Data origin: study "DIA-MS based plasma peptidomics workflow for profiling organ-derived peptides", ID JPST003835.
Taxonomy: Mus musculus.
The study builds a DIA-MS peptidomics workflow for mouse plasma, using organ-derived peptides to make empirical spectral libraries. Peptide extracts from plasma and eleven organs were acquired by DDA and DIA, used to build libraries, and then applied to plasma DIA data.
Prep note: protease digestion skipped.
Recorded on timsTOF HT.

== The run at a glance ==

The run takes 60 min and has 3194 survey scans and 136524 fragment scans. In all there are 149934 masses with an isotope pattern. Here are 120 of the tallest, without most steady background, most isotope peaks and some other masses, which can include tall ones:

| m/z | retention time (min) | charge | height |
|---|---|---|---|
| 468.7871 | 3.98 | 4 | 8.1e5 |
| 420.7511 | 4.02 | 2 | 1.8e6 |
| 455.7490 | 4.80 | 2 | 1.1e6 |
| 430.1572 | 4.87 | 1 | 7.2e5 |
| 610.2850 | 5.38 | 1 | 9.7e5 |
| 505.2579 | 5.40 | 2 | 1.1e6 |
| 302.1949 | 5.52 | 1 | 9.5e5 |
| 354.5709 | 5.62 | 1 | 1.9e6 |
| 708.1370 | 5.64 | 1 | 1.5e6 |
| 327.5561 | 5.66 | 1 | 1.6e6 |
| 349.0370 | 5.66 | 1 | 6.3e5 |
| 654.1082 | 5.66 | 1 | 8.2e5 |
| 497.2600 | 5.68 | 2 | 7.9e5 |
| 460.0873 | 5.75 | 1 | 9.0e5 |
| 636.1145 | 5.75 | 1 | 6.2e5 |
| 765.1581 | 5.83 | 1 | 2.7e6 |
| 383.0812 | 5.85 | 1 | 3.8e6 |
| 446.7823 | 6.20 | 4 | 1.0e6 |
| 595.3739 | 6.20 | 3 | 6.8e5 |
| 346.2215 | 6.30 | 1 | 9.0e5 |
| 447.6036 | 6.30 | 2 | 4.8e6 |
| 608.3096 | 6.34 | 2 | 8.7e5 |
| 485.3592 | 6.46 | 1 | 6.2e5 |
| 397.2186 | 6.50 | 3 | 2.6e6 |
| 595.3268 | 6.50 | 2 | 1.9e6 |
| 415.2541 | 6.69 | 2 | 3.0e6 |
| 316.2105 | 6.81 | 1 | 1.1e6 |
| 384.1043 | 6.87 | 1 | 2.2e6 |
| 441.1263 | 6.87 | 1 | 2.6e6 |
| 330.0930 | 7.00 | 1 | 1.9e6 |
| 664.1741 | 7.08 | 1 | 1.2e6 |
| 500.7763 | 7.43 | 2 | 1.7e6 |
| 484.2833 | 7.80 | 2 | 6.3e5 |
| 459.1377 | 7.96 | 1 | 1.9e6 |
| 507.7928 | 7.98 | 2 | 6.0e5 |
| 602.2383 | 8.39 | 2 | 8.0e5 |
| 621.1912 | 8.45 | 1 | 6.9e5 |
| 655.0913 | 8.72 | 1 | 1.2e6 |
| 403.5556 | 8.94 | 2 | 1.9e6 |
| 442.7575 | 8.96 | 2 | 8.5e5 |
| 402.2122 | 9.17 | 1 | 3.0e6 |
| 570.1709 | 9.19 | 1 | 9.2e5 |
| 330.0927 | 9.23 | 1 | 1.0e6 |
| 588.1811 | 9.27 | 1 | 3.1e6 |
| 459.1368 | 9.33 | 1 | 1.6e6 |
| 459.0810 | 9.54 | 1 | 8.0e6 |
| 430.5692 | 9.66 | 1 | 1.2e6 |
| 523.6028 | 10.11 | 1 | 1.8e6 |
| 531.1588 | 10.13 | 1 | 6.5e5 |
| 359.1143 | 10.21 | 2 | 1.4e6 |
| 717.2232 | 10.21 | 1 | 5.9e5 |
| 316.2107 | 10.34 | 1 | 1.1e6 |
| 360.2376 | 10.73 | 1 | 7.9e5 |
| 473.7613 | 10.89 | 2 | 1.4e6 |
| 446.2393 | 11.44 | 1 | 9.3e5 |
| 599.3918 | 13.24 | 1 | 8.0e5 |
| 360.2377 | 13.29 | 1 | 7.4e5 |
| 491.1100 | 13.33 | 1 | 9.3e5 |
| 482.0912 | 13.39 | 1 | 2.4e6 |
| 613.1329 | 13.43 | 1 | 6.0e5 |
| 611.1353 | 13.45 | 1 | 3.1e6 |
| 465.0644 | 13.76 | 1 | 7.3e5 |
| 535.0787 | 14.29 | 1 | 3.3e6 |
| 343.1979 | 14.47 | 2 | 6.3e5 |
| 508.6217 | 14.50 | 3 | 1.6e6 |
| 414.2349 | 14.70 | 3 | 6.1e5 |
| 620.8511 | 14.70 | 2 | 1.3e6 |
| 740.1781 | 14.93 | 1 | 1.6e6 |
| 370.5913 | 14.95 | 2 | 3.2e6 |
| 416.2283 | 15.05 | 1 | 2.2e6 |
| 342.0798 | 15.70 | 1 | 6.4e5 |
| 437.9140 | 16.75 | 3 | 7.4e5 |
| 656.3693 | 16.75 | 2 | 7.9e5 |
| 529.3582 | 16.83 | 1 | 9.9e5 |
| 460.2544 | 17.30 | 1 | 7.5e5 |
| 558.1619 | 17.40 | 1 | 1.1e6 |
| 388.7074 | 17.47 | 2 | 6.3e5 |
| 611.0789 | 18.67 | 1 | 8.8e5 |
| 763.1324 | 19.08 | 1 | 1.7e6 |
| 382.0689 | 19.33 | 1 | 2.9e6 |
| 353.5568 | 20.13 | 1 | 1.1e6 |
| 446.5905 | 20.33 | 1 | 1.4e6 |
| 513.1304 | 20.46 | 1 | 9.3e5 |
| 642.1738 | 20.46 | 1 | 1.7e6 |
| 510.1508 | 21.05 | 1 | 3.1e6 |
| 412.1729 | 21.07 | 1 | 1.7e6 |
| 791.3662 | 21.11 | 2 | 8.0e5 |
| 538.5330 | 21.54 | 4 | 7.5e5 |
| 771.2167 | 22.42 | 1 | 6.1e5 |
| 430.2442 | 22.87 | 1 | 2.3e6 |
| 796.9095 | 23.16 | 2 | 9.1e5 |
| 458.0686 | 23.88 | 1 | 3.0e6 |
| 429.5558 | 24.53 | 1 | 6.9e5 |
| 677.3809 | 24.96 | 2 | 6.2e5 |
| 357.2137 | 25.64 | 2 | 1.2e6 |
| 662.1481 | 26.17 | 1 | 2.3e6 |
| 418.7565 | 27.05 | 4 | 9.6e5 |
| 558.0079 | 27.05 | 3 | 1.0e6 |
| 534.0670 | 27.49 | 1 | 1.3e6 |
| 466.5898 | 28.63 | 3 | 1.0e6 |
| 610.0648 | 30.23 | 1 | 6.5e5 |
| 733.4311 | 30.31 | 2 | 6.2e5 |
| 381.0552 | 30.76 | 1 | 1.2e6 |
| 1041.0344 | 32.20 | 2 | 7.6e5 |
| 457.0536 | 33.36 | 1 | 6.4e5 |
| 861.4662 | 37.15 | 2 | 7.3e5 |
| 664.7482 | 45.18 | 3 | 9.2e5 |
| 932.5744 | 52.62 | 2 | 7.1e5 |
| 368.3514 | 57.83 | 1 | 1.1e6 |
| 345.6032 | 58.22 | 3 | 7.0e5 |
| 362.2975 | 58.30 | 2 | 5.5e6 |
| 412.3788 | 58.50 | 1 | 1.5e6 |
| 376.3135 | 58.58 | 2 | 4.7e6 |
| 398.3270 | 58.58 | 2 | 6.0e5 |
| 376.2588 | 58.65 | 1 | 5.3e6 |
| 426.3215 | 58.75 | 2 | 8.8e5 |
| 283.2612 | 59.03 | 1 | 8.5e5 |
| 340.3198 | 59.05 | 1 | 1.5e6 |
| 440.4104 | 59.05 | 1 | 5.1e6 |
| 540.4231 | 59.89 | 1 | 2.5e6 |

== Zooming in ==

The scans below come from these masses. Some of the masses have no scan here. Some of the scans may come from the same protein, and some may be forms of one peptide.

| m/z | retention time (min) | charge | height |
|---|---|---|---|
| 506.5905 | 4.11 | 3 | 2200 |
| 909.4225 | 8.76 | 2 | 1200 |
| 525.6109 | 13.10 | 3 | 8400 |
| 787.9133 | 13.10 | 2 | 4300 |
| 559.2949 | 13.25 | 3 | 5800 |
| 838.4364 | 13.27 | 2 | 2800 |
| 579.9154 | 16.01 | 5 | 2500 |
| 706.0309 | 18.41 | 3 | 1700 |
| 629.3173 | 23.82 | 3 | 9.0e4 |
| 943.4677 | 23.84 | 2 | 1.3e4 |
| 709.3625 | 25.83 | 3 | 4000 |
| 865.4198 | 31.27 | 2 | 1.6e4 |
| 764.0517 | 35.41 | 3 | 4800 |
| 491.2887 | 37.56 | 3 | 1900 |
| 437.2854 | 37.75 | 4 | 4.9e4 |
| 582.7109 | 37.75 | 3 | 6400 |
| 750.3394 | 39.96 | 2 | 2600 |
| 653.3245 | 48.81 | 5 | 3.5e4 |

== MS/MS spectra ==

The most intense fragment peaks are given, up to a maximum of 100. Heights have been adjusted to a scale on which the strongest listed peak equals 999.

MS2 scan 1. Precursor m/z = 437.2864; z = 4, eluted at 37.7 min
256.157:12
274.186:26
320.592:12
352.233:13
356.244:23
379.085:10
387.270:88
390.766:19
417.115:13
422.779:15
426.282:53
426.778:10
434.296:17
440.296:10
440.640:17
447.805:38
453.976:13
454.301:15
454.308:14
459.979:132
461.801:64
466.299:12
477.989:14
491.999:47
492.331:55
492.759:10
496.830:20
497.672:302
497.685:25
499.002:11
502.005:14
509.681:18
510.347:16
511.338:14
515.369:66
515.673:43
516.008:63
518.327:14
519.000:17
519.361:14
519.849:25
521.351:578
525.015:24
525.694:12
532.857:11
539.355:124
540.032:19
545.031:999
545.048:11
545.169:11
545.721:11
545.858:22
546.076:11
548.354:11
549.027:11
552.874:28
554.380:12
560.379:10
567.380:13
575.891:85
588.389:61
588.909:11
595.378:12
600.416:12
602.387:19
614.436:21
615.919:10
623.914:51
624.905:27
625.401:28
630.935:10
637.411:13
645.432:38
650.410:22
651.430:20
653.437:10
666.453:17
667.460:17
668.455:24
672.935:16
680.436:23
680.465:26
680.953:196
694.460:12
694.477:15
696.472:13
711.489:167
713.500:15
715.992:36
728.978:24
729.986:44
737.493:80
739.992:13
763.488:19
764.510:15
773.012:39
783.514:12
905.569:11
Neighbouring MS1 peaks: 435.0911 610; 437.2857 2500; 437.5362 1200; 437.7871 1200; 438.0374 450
Labelled peaks:
274.186,y2 +VR
387.270,y3 +L
515.369,y4 +K
614.436,y5 +V
711.489,y6 +P
356.244,y6(2+)
434.296,y7(2+) +R
519.361,y9(2+) +GL
575.891,y10(2+) +L
459.979,y12(3+) +AR
497.672,y13(3+) +L
521.351,y14(3+) +A
545.031,y15(3+) +A
518.327,b10(2+)
680.436,b13(2+) +PVK
694.460,y6-17
567.380,y10-17(2+)
645.432,y11-17(2+)
680.953,y12-17(2+)
737.493,y13-17(2+)
773.012,y14-17(2+)
440.296,RLGL internal
Ranking:
1) [Acetyl]-AAALARLGLRPVKLVR 0.99
From: Large ribosomal subunit protein mL53 (Mrpl53, Q9D1H8)

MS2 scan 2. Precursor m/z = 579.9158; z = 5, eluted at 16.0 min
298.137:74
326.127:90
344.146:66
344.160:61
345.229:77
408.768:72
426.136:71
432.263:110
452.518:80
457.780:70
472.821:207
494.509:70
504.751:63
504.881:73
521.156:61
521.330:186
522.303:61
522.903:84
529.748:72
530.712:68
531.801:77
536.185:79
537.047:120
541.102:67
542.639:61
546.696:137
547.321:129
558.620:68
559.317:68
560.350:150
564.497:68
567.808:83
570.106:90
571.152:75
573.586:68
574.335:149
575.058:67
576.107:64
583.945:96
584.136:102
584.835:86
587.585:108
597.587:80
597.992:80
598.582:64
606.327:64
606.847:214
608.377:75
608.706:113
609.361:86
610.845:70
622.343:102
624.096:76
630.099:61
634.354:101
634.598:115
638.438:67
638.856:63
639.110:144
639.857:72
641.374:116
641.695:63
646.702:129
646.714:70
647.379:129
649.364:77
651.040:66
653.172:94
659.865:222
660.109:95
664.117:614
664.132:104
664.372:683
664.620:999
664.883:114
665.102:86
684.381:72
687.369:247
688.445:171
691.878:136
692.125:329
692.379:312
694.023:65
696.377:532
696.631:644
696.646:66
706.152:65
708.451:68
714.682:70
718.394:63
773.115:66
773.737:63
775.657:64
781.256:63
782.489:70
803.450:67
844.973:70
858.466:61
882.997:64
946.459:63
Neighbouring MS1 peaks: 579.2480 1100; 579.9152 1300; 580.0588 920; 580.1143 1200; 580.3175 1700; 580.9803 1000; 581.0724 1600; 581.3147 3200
Labelled peaks:
432.263,y3 +KER
560.350,y4 +K
688.445,y5 +K
408.768,y6(2+) +K
472.821,y7(2+) +K
608.377,y9(2+) +RD
521.330,y12(3+) +FAK
646.702,y15(3+) +DNF
344.146,b3 +[Acetyl]-AET
Ranking:
1) [Acetyl]-AETEERSLDNFFAKRDKKKKKER 0.90
From: Protein CDV3 (Cdv3, Q4VAA2)

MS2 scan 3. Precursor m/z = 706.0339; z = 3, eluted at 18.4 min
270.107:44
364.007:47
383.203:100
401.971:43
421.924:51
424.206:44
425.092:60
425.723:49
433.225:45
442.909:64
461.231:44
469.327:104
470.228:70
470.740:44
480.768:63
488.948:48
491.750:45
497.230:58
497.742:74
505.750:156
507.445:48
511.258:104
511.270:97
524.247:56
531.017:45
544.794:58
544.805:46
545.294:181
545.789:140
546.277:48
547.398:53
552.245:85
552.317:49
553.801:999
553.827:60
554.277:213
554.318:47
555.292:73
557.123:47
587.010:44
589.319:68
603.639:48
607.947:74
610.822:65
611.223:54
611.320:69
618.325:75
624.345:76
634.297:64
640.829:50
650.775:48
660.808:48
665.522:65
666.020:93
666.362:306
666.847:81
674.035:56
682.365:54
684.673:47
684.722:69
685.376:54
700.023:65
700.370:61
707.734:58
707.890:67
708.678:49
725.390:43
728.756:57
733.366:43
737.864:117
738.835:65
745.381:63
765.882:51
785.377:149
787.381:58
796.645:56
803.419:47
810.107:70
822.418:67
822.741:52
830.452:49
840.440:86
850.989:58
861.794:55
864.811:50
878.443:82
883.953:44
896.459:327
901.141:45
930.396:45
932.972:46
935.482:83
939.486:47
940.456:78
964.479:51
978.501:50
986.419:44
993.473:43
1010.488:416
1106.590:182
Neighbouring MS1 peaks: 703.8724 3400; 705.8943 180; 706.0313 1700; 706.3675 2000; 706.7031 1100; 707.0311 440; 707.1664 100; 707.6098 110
Labelled peaks:
383.203,y3 +HVQ
511.258,y4 +Q
624.345,y5 +I
725.390,y6 +T
896.459,y8 +GN
1106.590,y10 +PI
553.801,y10(2+)
589.319,y11(2+) +A
666.362,y13(2+) +PG
785.377,b8
470.228,b10(2+) +PG
1010.488,b11 +A
505.750,b11(2+)
554.277,b12(2+) +P
610.822,b13(2+) +I
803.419,b17(2+)
822.418,y7-17
878.443,y8-18
544.794,y10-18(2+)
545.294,y10-17(2+)
461.231,b10-18(2+)
993.473,b11-17
497.230,b11-17(2+)
737.864,b16-18(2+)
700.023,precursor-18(3+)
611.320,b13(2+) M+1
Ranking:
1) SKPNTEGAPGAPIGNTIQHVQ 0.90
From: Protein transport protein Sec31A (Sec31a, Q3UPL0)

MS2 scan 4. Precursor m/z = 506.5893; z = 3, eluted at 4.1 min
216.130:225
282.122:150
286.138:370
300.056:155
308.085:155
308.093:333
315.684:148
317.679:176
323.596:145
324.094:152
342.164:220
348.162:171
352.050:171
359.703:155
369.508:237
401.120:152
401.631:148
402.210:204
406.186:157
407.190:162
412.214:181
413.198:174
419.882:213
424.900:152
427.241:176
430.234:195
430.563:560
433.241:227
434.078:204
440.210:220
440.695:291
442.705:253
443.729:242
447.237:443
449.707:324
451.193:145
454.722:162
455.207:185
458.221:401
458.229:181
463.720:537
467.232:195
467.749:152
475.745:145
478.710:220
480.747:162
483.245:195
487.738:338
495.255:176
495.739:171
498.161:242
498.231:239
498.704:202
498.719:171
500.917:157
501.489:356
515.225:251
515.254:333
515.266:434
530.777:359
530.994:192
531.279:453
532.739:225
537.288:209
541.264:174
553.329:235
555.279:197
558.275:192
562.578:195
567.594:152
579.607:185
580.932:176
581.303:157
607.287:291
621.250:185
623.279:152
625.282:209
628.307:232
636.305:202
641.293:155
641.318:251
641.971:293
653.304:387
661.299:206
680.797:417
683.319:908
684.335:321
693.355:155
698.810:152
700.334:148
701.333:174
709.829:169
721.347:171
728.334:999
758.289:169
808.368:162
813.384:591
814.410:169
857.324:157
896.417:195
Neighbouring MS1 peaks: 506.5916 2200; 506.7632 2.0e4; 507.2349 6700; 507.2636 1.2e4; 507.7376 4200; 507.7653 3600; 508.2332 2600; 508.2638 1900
Labelled peaks: nothing assigned
Ranking: no reliable match

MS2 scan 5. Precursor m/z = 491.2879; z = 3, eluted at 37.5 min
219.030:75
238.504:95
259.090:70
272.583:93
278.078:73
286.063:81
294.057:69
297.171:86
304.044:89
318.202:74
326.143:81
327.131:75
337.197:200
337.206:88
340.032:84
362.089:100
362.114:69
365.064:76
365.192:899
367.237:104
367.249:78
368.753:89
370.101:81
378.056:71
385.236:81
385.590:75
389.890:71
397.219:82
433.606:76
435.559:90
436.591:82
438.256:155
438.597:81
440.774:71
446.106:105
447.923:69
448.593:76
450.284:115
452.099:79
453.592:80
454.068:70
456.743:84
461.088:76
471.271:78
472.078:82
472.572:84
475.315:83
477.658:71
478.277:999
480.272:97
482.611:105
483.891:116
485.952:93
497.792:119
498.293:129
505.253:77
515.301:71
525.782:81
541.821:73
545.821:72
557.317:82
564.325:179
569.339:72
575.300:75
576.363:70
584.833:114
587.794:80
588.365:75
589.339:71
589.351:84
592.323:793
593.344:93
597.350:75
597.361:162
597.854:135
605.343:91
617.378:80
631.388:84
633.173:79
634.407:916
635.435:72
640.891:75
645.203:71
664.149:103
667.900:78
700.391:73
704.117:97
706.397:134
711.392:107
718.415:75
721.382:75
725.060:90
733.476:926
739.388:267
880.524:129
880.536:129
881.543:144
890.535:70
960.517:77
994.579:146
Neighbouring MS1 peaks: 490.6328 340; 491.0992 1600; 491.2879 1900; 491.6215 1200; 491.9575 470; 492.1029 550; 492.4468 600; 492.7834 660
Labelled peaks:
634.407,y5
733.476,y6 +V
367.237,y6(2+)
880.536,y7 +F
440.774,y7(2+)
994.579,y8 +N
497.792,y8(2+)
667.900,y12(2+)
365.192,b4
478.277,b5 +L
592.323,b6 +N
739.388,b7 +F
597.350,b11(2+)
617.378,y5-17
545.821,y9-17(2+)
575.300,b6-17
721.382,b7-18
337.197,a4
450.284,a5
564.325,a6
711.392,a7
498.293,y8(2+) M+1
881.543,y7 M+1
Ranking:
1) HGGLLNFVARKFL 0.99
From: Iron-responsive element-binding protein 2 (Ireb2, Q811J3)

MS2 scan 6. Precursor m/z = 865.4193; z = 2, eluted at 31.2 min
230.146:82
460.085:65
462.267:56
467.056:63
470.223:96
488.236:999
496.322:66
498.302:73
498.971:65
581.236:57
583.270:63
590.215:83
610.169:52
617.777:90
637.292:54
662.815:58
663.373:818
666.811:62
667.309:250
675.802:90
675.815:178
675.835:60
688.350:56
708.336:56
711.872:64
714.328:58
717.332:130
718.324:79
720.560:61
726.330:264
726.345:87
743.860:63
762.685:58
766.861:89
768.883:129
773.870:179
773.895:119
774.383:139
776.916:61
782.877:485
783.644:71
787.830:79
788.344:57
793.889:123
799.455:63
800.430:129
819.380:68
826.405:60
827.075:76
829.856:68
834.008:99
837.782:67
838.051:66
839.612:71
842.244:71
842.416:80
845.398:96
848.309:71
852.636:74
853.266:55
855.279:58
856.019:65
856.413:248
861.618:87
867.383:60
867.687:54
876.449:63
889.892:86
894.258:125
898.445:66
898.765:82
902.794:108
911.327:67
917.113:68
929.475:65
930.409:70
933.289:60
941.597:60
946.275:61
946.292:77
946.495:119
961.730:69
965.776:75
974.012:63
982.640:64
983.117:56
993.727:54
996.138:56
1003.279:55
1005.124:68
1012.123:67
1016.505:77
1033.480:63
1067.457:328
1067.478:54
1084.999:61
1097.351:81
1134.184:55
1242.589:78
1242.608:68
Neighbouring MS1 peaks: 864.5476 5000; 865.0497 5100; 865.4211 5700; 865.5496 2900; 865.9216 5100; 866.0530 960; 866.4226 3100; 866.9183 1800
Labelled peaks:
663.373,y6
800.430,y7 +H
929.475,y8 +E
1016.505,y9 +S
1242.608,y11 +PE
793.889,y14(2+) +TKD
488.236,b4
714.328,b6 +PE
930.409,b8 +SE
1067.457,b9 +H
675.815,b12(2+) +PSV
726.330,b13(2+) +T
782.877,b14(2+) +L
470.223,b4-18
666.811,b12-18(2+)
667.309,b12-17(2+)
717.332,b13-18(2+)
773.870,b14-18(2+)
856.413,precursor-18(2+)
Ranking:
1) [Acetyl]-TTKDPESEHPSVTLF 0.99
From: Aminoacylase-1 (Acy1, Q99JW2)

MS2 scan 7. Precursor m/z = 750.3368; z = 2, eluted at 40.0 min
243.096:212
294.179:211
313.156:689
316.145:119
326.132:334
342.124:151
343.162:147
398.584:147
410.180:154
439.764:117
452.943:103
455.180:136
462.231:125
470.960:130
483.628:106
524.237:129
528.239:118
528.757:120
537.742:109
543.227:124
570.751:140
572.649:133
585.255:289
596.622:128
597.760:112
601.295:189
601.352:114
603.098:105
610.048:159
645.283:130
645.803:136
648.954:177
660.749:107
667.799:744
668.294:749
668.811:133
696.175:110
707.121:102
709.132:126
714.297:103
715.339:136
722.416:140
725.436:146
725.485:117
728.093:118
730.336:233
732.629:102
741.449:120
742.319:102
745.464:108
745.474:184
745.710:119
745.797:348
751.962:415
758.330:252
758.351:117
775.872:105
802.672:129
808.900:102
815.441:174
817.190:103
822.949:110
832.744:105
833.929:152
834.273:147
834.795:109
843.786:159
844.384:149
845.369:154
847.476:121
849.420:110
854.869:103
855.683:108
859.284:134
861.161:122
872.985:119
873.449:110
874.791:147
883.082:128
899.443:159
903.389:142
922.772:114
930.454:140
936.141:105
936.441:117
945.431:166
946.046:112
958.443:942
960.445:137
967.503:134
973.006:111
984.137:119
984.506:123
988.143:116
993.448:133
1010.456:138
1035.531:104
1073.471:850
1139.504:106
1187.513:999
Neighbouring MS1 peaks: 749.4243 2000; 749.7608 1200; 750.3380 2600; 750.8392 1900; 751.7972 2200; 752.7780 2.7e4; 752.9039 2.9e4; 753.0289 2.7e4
Labelled peaks:
313.156,y2 +FF
243.096,b2 +[Acetyl]-AE
758.330,b6
845.369,b7 +S
958.443,b8 +L
1073.471,b9 +D
1187.513,b10 +N
667.799,b11(2+) +F
1010.456,y8-17
1139.504,y9-17
326.132,b3-18
455.180,b4-18
528.239,b9-18(2+)
585.255,b10-18(2+)
316.145,a3
730.336,a6
930.454,a8
343.162,LDN internal
668.294,b11(2+) M+1
Ranking:
1) [Acetyl]-AETEERSLDNFF 0.95
From: Protein CDV3 (Cdv3, Q4VAA2)

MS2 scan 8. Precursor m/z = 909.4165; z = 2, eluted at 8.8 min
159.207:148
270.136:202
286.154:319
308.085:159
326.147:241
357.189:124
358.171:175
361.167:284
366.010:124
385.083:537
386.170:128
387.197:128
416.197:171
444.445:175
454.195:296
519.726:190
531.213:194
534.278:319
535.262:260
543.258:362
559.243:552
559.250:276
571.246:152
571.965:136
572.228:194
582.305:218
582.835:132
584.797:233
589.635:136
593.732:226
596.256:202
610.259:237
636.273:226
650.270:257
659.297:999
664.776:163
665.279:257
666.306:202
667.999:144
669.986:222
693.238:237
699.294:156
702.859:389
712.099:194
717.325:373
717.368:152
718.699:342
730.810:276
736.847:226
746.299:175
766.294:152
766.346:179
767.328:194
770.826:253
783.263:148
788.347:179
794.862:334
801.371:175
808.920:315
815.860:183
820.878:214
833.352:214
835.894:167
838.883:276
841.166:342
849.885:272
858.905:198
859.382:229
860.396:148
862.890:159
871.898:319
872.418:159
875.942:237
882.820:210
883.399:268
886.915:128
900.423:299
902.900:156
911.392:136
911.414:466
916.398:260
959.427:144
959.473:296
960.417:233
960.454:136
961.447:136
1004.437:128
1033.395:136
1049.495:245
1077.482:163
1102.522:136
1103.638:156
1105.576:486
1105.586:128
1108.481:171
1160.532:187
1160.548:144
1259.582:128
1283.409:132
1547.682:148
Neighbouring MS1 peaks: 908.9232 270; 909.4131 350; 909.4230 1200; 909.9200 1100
Labelled peaks:
659.297,y8
959.473,y11 +GSR
1259.582,y15
766.346,y19(2+)
794.862,y20(2+) +G
358.171,b5
559.250,b8 +GGS
717.325,b10 +SA
788.347,b11 +A
859.382,b12 +A
916.398,b13 +G
871.898,b22(2+)
454.195,b7-18
699.294,b10-18
862.890,b22-18(2+)
900.423,precursor-18(2+)
Ranking:
1) AASGAGGSSAAAGSRPGDGGSLG 0.90
From: Protein CDV3 (Cdv3, Q4VAA2)

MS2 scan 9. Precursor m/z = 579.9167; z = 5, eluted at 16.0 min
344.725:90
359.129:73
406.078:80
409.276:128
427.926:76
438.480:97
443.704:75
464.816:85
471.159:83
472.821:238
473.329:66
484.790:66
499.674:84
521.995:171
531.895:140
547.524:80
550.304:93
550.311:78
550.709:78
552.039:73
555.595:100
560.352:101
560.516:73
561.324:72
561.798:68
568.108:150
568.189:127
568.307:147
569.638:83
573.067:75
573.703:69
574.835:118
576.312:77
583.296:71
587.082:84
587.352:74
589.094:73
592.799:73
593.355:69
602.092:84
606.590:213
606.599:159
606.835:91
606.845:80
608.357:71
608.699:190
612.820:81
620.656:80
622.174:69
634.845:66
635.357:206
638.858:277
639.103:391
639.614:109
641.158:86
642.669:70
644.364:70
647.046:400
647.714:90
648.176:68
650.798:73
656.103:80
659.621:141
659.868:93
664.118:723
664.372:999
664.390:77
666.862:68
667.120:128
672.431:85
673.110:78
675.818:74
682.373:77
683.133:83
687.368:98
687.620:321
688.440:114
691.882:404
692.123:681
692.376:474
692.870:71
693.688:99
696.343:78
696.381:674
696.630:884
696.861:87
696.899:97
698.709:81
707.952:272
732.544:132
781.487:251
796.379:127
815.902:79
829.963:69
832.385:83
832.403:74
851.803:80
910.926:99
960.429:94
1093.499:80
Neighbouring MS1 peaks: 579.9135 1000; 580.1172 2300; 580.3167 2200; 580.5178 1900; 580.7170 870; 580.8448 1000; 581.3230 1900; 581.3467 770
The same precursor as scan 2 and at about the same time. The peaks in common include that scan's y4, y5 and y7(2+).
Labelled peaks:
560.352,y4
688.440,y5 +K
344.725,y5(2+)
472.821,y7(2+) +KK
672.431,y10(2+) +KRD
707.952,y11(2+) +A
781.487,y12(2+) +F
608.357,y14(3+) +NF
832.385,b14-17(2+)
576.312,precursor-18(5+)
Ranking:
1) [Acetyl]-AETEERSLDNFFAKRDKKKKKER 0.90
From: Protein CDV3 (Cdv3, Q4VAA2)

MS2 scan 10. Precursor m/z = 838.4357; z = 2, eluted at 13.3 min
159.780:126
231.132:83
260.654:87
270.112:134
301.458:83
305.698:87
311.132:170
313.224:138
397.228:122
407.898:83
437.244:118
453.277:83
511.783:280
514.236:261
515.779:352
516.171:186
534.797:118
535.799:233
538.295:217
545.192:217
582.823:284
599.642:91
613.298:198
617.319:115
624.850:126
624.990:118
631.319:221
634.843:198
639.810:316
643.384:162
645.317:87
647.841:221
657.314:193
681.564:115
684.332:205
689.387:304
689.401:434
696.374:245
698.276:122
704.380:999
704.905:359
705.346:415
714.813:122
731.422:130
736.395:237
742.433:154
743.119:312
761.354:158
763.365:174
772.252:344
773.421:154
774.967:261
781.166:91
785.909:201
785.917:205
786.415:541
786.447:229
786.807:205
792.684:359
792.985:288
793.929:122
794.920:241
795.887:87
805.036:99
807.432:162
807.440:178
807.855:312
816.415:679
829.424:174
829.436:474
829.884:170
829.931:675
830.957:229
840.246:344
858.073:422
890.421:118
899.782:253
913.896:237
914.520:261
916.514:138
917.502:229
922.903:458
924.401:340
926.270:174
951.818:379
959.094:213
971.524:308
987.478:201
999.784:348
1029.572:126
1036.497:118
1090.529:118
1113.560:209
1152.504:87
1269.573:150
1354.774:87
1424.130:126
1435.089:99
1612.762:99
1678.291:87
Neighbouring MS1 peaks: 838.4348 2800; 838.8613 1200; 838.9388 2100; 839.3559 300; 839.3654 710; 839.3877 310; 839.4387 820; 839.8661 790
Labelled peaks:
705.346,y6
890.421,y8 +QG
987.478,y9 +P
689.401,b6
786.447,b7 +P
914.520,b8 +Q
971.524,b9 +G
534.797,b10(2+) +P
647.841,b12(2+) +PE
704.380,b13(2+) +I
785.917,b14(2+) +Y
829.436,precursor-18(2+)
829.931,precursor-17(2+)
Ranking:
1) TTTRKTPQGPPEIYS 0.95
From: Protein CDV3 (Cdv3, Q4VAA2)

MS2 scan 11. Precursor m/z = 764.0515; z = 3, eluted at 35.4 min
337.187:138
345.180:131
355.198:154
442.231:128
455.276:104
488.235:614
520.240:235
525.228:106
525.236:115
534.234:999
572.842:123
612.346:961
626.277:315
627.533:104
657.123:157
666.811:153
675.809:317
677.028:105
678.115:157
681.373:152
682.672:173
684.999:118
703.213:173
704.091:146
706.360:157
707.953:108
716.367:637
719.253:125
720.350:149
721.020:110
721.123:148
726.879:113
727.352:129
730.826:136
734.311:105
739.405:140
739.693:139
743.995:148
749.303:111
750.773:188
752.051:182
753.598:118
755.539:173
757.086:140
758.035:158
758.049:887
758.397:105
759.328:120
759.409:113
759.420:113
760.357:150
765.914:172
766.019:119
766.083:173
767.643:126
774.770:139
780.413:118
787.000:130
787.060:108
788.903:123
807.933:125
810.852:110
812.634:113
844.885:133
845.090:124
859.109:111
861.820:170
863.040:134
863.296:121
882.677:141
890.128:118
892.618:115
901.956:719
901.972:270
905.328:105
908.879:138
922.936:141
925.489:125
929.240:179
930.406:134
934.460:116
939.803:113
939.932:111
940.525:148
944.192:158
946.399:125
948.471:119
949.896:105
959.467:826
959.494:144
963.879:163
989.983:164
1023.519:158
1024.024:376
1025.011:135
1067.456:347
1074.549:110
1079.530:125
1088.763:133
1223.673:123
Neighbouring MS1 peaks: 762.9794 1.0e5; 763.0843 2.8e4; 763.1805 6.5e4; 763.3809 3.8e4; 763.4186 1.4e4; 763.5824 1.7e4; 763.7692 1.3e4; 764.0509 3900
Against scan 6, the neutral mass is about 560.31 Da heavier. The peaks in common include that scan's b4, b8, b9 and b12(2+). Moved by the same mass: that scan's y6 to 1223.673 (y10 here).
Labelled peaks:
940.525,y7
1223.673,y10 +PSV
612.346,y10(2+)
788.903,y13(2+) +SEH
901.956,y15(2+) +PE
959.467,y16(2+) +D
1023.519,y17(2+) +K
716.367,y18(3+) +T
488.235,b4
930.406,b8
1067.456,b9 +H
534.234,b9(2+)
626.277,b11(2+) +PS
675.809,b12(2+) +V
934.460,b16(2+)
355.198,b3-18
525.228,b9-18(2+)
666.811,b12-18(2+)
989.983,b17-17(2+)
758.049,precursor-18(3+)
442.231,TKDP internal
1024.024,y17(2+) M+1
Ranking:
1) [Acetyl]-TTKDPESEHPSVTLFRQYL 0.99
From: Aminoacylase-1 (Acy1, Q99JW2)

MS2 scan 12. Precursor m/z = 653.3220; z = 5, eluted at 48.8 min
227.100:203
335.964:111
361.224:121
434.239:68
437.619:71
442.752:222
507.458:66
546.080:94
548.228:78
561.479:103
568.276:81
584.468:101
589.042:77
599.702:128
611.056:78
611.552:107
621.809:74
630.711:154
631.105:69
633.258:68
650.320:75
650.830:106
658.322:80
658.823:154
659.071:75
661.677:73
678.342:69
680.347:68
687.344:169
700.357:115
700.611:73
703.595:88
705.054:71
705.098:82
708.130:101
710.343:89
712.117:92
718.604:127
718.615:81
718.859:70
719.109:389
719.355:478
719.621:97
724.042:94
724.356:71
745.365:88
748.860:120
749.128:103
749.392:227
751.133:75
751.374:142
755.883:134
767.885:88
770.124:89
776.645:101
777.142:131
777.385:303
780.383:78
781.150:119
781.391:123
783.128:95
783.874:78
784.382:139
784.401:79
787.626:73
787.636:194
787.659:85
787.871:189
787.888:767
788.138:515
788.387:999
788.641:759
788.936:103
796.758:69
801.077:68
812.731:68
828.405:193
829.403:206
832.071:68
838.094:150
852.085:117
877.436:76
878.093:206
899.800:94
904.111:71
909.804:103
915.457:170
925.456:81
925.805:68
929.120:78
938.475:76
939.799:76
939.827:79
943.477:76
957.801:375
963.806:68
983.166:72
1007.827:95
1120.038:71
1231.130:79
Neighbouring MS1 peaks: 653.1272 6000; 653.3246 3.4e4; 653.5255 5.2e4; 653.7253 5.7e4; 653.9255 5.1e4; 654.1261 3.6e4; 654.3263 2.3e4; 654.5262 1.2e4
Labelled peaks: nothing assigned
Ranking: no peptide assigned

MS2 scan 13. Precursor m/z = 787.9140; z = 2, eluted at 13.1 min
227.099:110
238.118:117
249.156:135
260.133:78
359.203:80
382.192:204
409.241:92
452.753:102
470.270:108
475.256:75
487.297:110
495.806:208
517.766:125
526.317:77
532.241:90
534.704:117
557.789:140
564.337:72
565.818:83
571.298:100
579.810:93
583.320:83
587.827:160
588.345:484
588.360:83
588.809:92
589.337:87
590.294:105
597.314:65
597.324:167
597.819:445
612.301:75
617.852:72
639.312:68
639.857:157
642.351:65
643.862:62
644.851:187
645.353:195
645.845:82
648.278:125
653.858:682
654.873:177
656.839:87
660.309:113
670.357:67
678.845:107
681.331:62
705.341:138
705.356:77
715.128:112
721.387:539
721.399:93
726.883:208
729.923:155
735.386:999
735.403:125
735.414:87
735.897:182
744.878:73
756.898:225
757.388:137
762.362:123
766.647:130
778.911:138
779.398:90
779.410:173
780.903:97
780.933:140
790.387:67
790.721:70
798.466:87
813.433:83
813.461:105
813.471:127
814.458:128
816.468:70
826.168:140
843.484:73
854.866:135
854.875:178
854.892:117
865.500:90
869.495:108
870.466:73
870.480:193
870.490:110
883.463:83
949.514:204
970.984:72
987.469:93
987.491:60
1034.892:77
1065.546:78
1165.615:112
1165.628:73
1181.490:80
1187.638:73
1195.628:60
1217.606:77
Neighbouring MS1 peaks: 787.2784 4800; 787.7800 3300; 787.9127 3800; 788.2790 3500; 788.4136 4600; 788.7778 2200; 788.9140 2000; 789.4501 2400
Compared with scan 10, the neutral mass is about 101.04 Da lighter. Recurring here: that scan's y6 and y9. Shifted by that mass, divided by the ion's charge: that scan's b6 to 588.345 (b5 here), b8 to 813.461 (b7 here), b9 to 870.480 (b8 here), b12(2+) to 597.314 (b11(2+) here), b13(2+) to 653.858 (b12(2+) here).
Labelled peaks:
382.192,y3 +IYS
705.341,y6 +PPE
762.362,y7 +G
987.469,y9 +PQ
359.203,b3 +TTR
487.297,b4 +K
588.345,b5 +T
813.461,b7 +PQ
870.480,b8 +G
597.314,b11(2+) +PPE
653.858,b12(2+) +I
735.386,b13(2+) +Y
470.270,b4-17
949.514,b9-18
475.256,b9-18(2+)
588.809,b11-17(2+)
644.851,b12-18(2+)
645.353,b12-17(2+)
726.883,b13-17(2+)
778.911,precursor-18(2+)
779.398,precursor-17(2+)
779.410,precursor-18(2+) M+1
Ranking:
1) TTRKTPQGPPEIYS 0.99
From: Protein CDV3 (Cdv3, Q4VAA2)

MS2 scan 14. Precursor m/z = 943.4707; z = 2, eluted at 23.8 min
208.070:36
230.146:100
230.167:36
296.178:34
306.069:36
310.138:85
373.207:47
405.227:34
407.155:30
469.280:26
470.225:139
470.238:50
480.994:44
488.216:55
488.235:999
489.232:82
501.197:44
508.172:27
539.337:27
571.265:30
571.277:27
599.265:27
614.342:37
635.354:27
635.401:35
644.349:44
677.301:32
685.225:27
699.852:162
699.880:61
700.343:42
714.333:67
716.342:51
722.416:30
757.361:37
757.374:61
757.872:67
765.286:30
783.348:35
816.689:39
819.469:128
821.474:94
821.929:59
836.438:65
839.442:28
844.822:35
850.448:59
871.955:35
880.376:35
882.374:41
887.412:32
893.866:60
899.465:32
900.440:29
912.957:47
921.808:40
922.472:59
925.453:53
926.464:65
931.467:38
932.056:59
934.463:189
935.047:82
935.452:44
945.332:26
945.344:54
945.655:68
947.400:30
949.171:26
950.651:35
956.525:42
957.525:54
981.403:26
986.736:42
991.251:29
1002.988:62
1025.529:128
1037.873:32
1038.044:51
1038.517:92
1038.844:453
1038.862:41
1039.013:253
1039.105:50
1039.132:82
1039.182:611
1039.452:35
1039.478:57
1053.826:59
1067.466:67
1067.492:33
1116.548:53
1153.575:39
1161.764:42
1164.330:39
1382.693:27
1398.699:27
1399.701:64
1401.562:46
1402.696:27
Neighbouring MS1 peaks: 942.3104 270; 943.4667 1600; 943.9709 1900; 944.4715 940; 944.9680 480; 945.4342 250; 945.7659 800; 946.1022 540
Compared with scan 6, the neutral mass is about 156.10 Da heavier. Shared peaks include that scan's b4, b6 and b9. Moved by the same mass, divided by the ion's charge: that scan's y6 to 819.469 (y7 here), y7 to 956.525 (y8 here), y11 to 1398.699 (y12 here), y14(2+) to 871.955 (y15(2+) here).
Labelled peaks:
722.416,y6
819.469,y7 +P
956.525,y8 +H
1398.699,y12
699.852,y12(2+)
757.374,y13(2+) +D
871.955,y15(2+) +TK
373.207,b3 +[Acetyl]-TTK
488.235,b4 +D
714.333,b6 +PE
1067.466,b9 +SEH
470.225,b4-18
783.348,b7-18
934.463,precursor-18(2+)
757.872,y13(2+) M+1
Ranking:
1) [Acetyl]-TTKDPESEHPSVTLFR 0.90
From: Aminoacylase-1 (Acy1, Q99JW2)

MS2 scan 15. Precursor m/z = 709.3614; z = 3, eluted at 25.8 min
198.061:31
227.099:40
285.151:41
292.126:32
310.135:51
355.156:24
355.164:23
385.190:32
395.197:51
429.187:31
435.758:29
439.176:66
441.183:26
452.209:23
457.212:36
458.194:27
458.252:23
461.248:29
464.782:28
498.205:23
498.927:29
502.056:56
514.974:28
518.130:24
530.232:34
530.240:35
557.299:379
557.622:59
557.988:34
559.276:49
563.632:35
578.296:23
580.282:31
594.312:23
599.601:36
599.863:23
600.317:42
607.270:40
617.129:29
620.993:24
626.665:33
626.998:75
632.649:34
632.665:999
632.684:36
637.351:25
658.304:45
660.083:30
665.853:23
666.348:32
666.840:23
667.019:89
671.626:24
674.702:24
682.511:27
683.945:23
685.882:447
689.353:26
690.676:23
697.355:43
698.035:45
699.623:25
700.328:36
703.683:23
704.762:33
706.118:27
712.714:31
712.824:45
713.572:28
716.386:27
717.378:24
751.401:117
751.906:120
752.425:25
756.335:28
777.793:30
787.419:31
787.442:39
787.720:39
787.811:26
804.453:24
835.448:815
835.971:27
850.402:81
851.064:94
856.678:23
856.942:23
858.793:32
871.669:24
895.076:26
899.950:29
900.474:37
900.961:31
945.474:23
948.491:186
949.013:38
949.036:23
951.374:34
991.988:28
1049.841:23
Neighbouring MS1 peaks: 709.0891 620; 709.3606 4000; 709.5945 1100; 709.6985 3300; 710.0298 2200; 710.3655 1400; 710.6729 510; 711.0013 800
Labelled peaks:
637.351,y12(2+)
685.882,y13(2+) +P
751.401,y14(2+) +M
835.448,y16(2+) +PA
600.317,y17(3+) +E
948.491,y18(2+) +P
632.665,y18(3+)
666.348,y19(3+) +T
756.335,b7
310.135,b3-18
439.176,b4-18
607.270,b6-18
703.683,precursor-17(3+)
751.906,y14(2+) M+1
Ranking:
1) ETPEPAMPSGVYRPPGARLT 0.90
From: Protein CDV3 (Cdv3, Q4VAA2)

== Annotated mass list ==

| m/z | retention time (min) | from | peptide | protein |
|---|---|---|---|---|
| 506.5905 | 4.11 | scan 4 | unknown | - |
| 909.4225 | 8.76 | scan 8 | AASGAGGSSAAAGSRPGDGGSLG | Cdv3 |
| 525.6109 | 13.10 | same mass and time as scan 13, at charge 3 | TTRKTPQGPPEIYS | Cdv3 |
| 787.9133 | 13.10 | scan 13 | TTRKTPQGPPEIYS | Cdv3 |
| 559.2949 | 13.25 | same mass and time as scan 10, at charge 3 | TTTRKTPQGPPEIYS | Cdv3 |
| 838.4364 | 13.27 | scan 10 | TTTRKTPQGPPEIYS | Cdv3 |
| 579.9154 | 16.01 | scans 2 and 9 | [Acetyl]-AETEERSLDNFFAKRDKKKKKER | Cdv3 |
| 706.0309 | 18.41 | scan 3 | SKPNTEGAPGAPIGNTIQHVQ | Sec31a |
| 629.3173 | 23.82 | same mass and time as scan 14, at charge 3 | [Acetyl]-TTKDPESEHPSVTLFR | Acy1 |
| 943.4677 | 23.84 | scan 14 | [Acetyl]-TTKDPESEHPSVTLFR | Acy1 |
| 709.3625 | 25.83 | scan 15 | ETPEPAMPSGVYRPPGARLT | Cdv3 |
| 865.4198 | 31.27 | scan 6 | [Acetyl]-TTKDPESEHPSVTLF | Acy1 |
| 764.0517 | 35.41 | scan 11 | [Acetyl]-TTKDPESEHPSVTLFRQYL | Acy1 |
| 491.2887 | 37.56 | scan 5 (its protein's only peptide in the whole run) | HGGLLNFVARKFL | Ireb2 (rests on one peptide) |
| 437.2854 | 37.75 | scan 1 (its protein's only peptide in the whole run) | [Acetyl]-AAALARLGLRPVKLVR | Mrpl53 (rests on one peptide) |
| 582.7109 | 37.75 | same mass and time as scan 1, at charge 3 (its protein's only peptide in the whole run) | [Acetyl]-AAALARLGLRPVKLVR | Mrpl53 (rests on one peptide) |
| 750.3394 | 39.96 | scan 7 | [Acetyl]-AETEERSLDNFF | Cdv3 |
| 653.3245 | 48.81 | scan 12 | unknown | - |

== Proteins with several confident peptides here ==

- Scans 2, 7, 8, 9, 10, 13 and 15: 6 peptides of Protein CDV3 (Cdv3, Q4VAA2). These scans cover residues 2-24, 31-53 and 181-214 of its 281 residues.
- Scans 6, 11 and 14: 3 peptides of Aminoacylase-1 (Acy1, Q99JW2). These scans cover residues 2-20 of its 408 residues.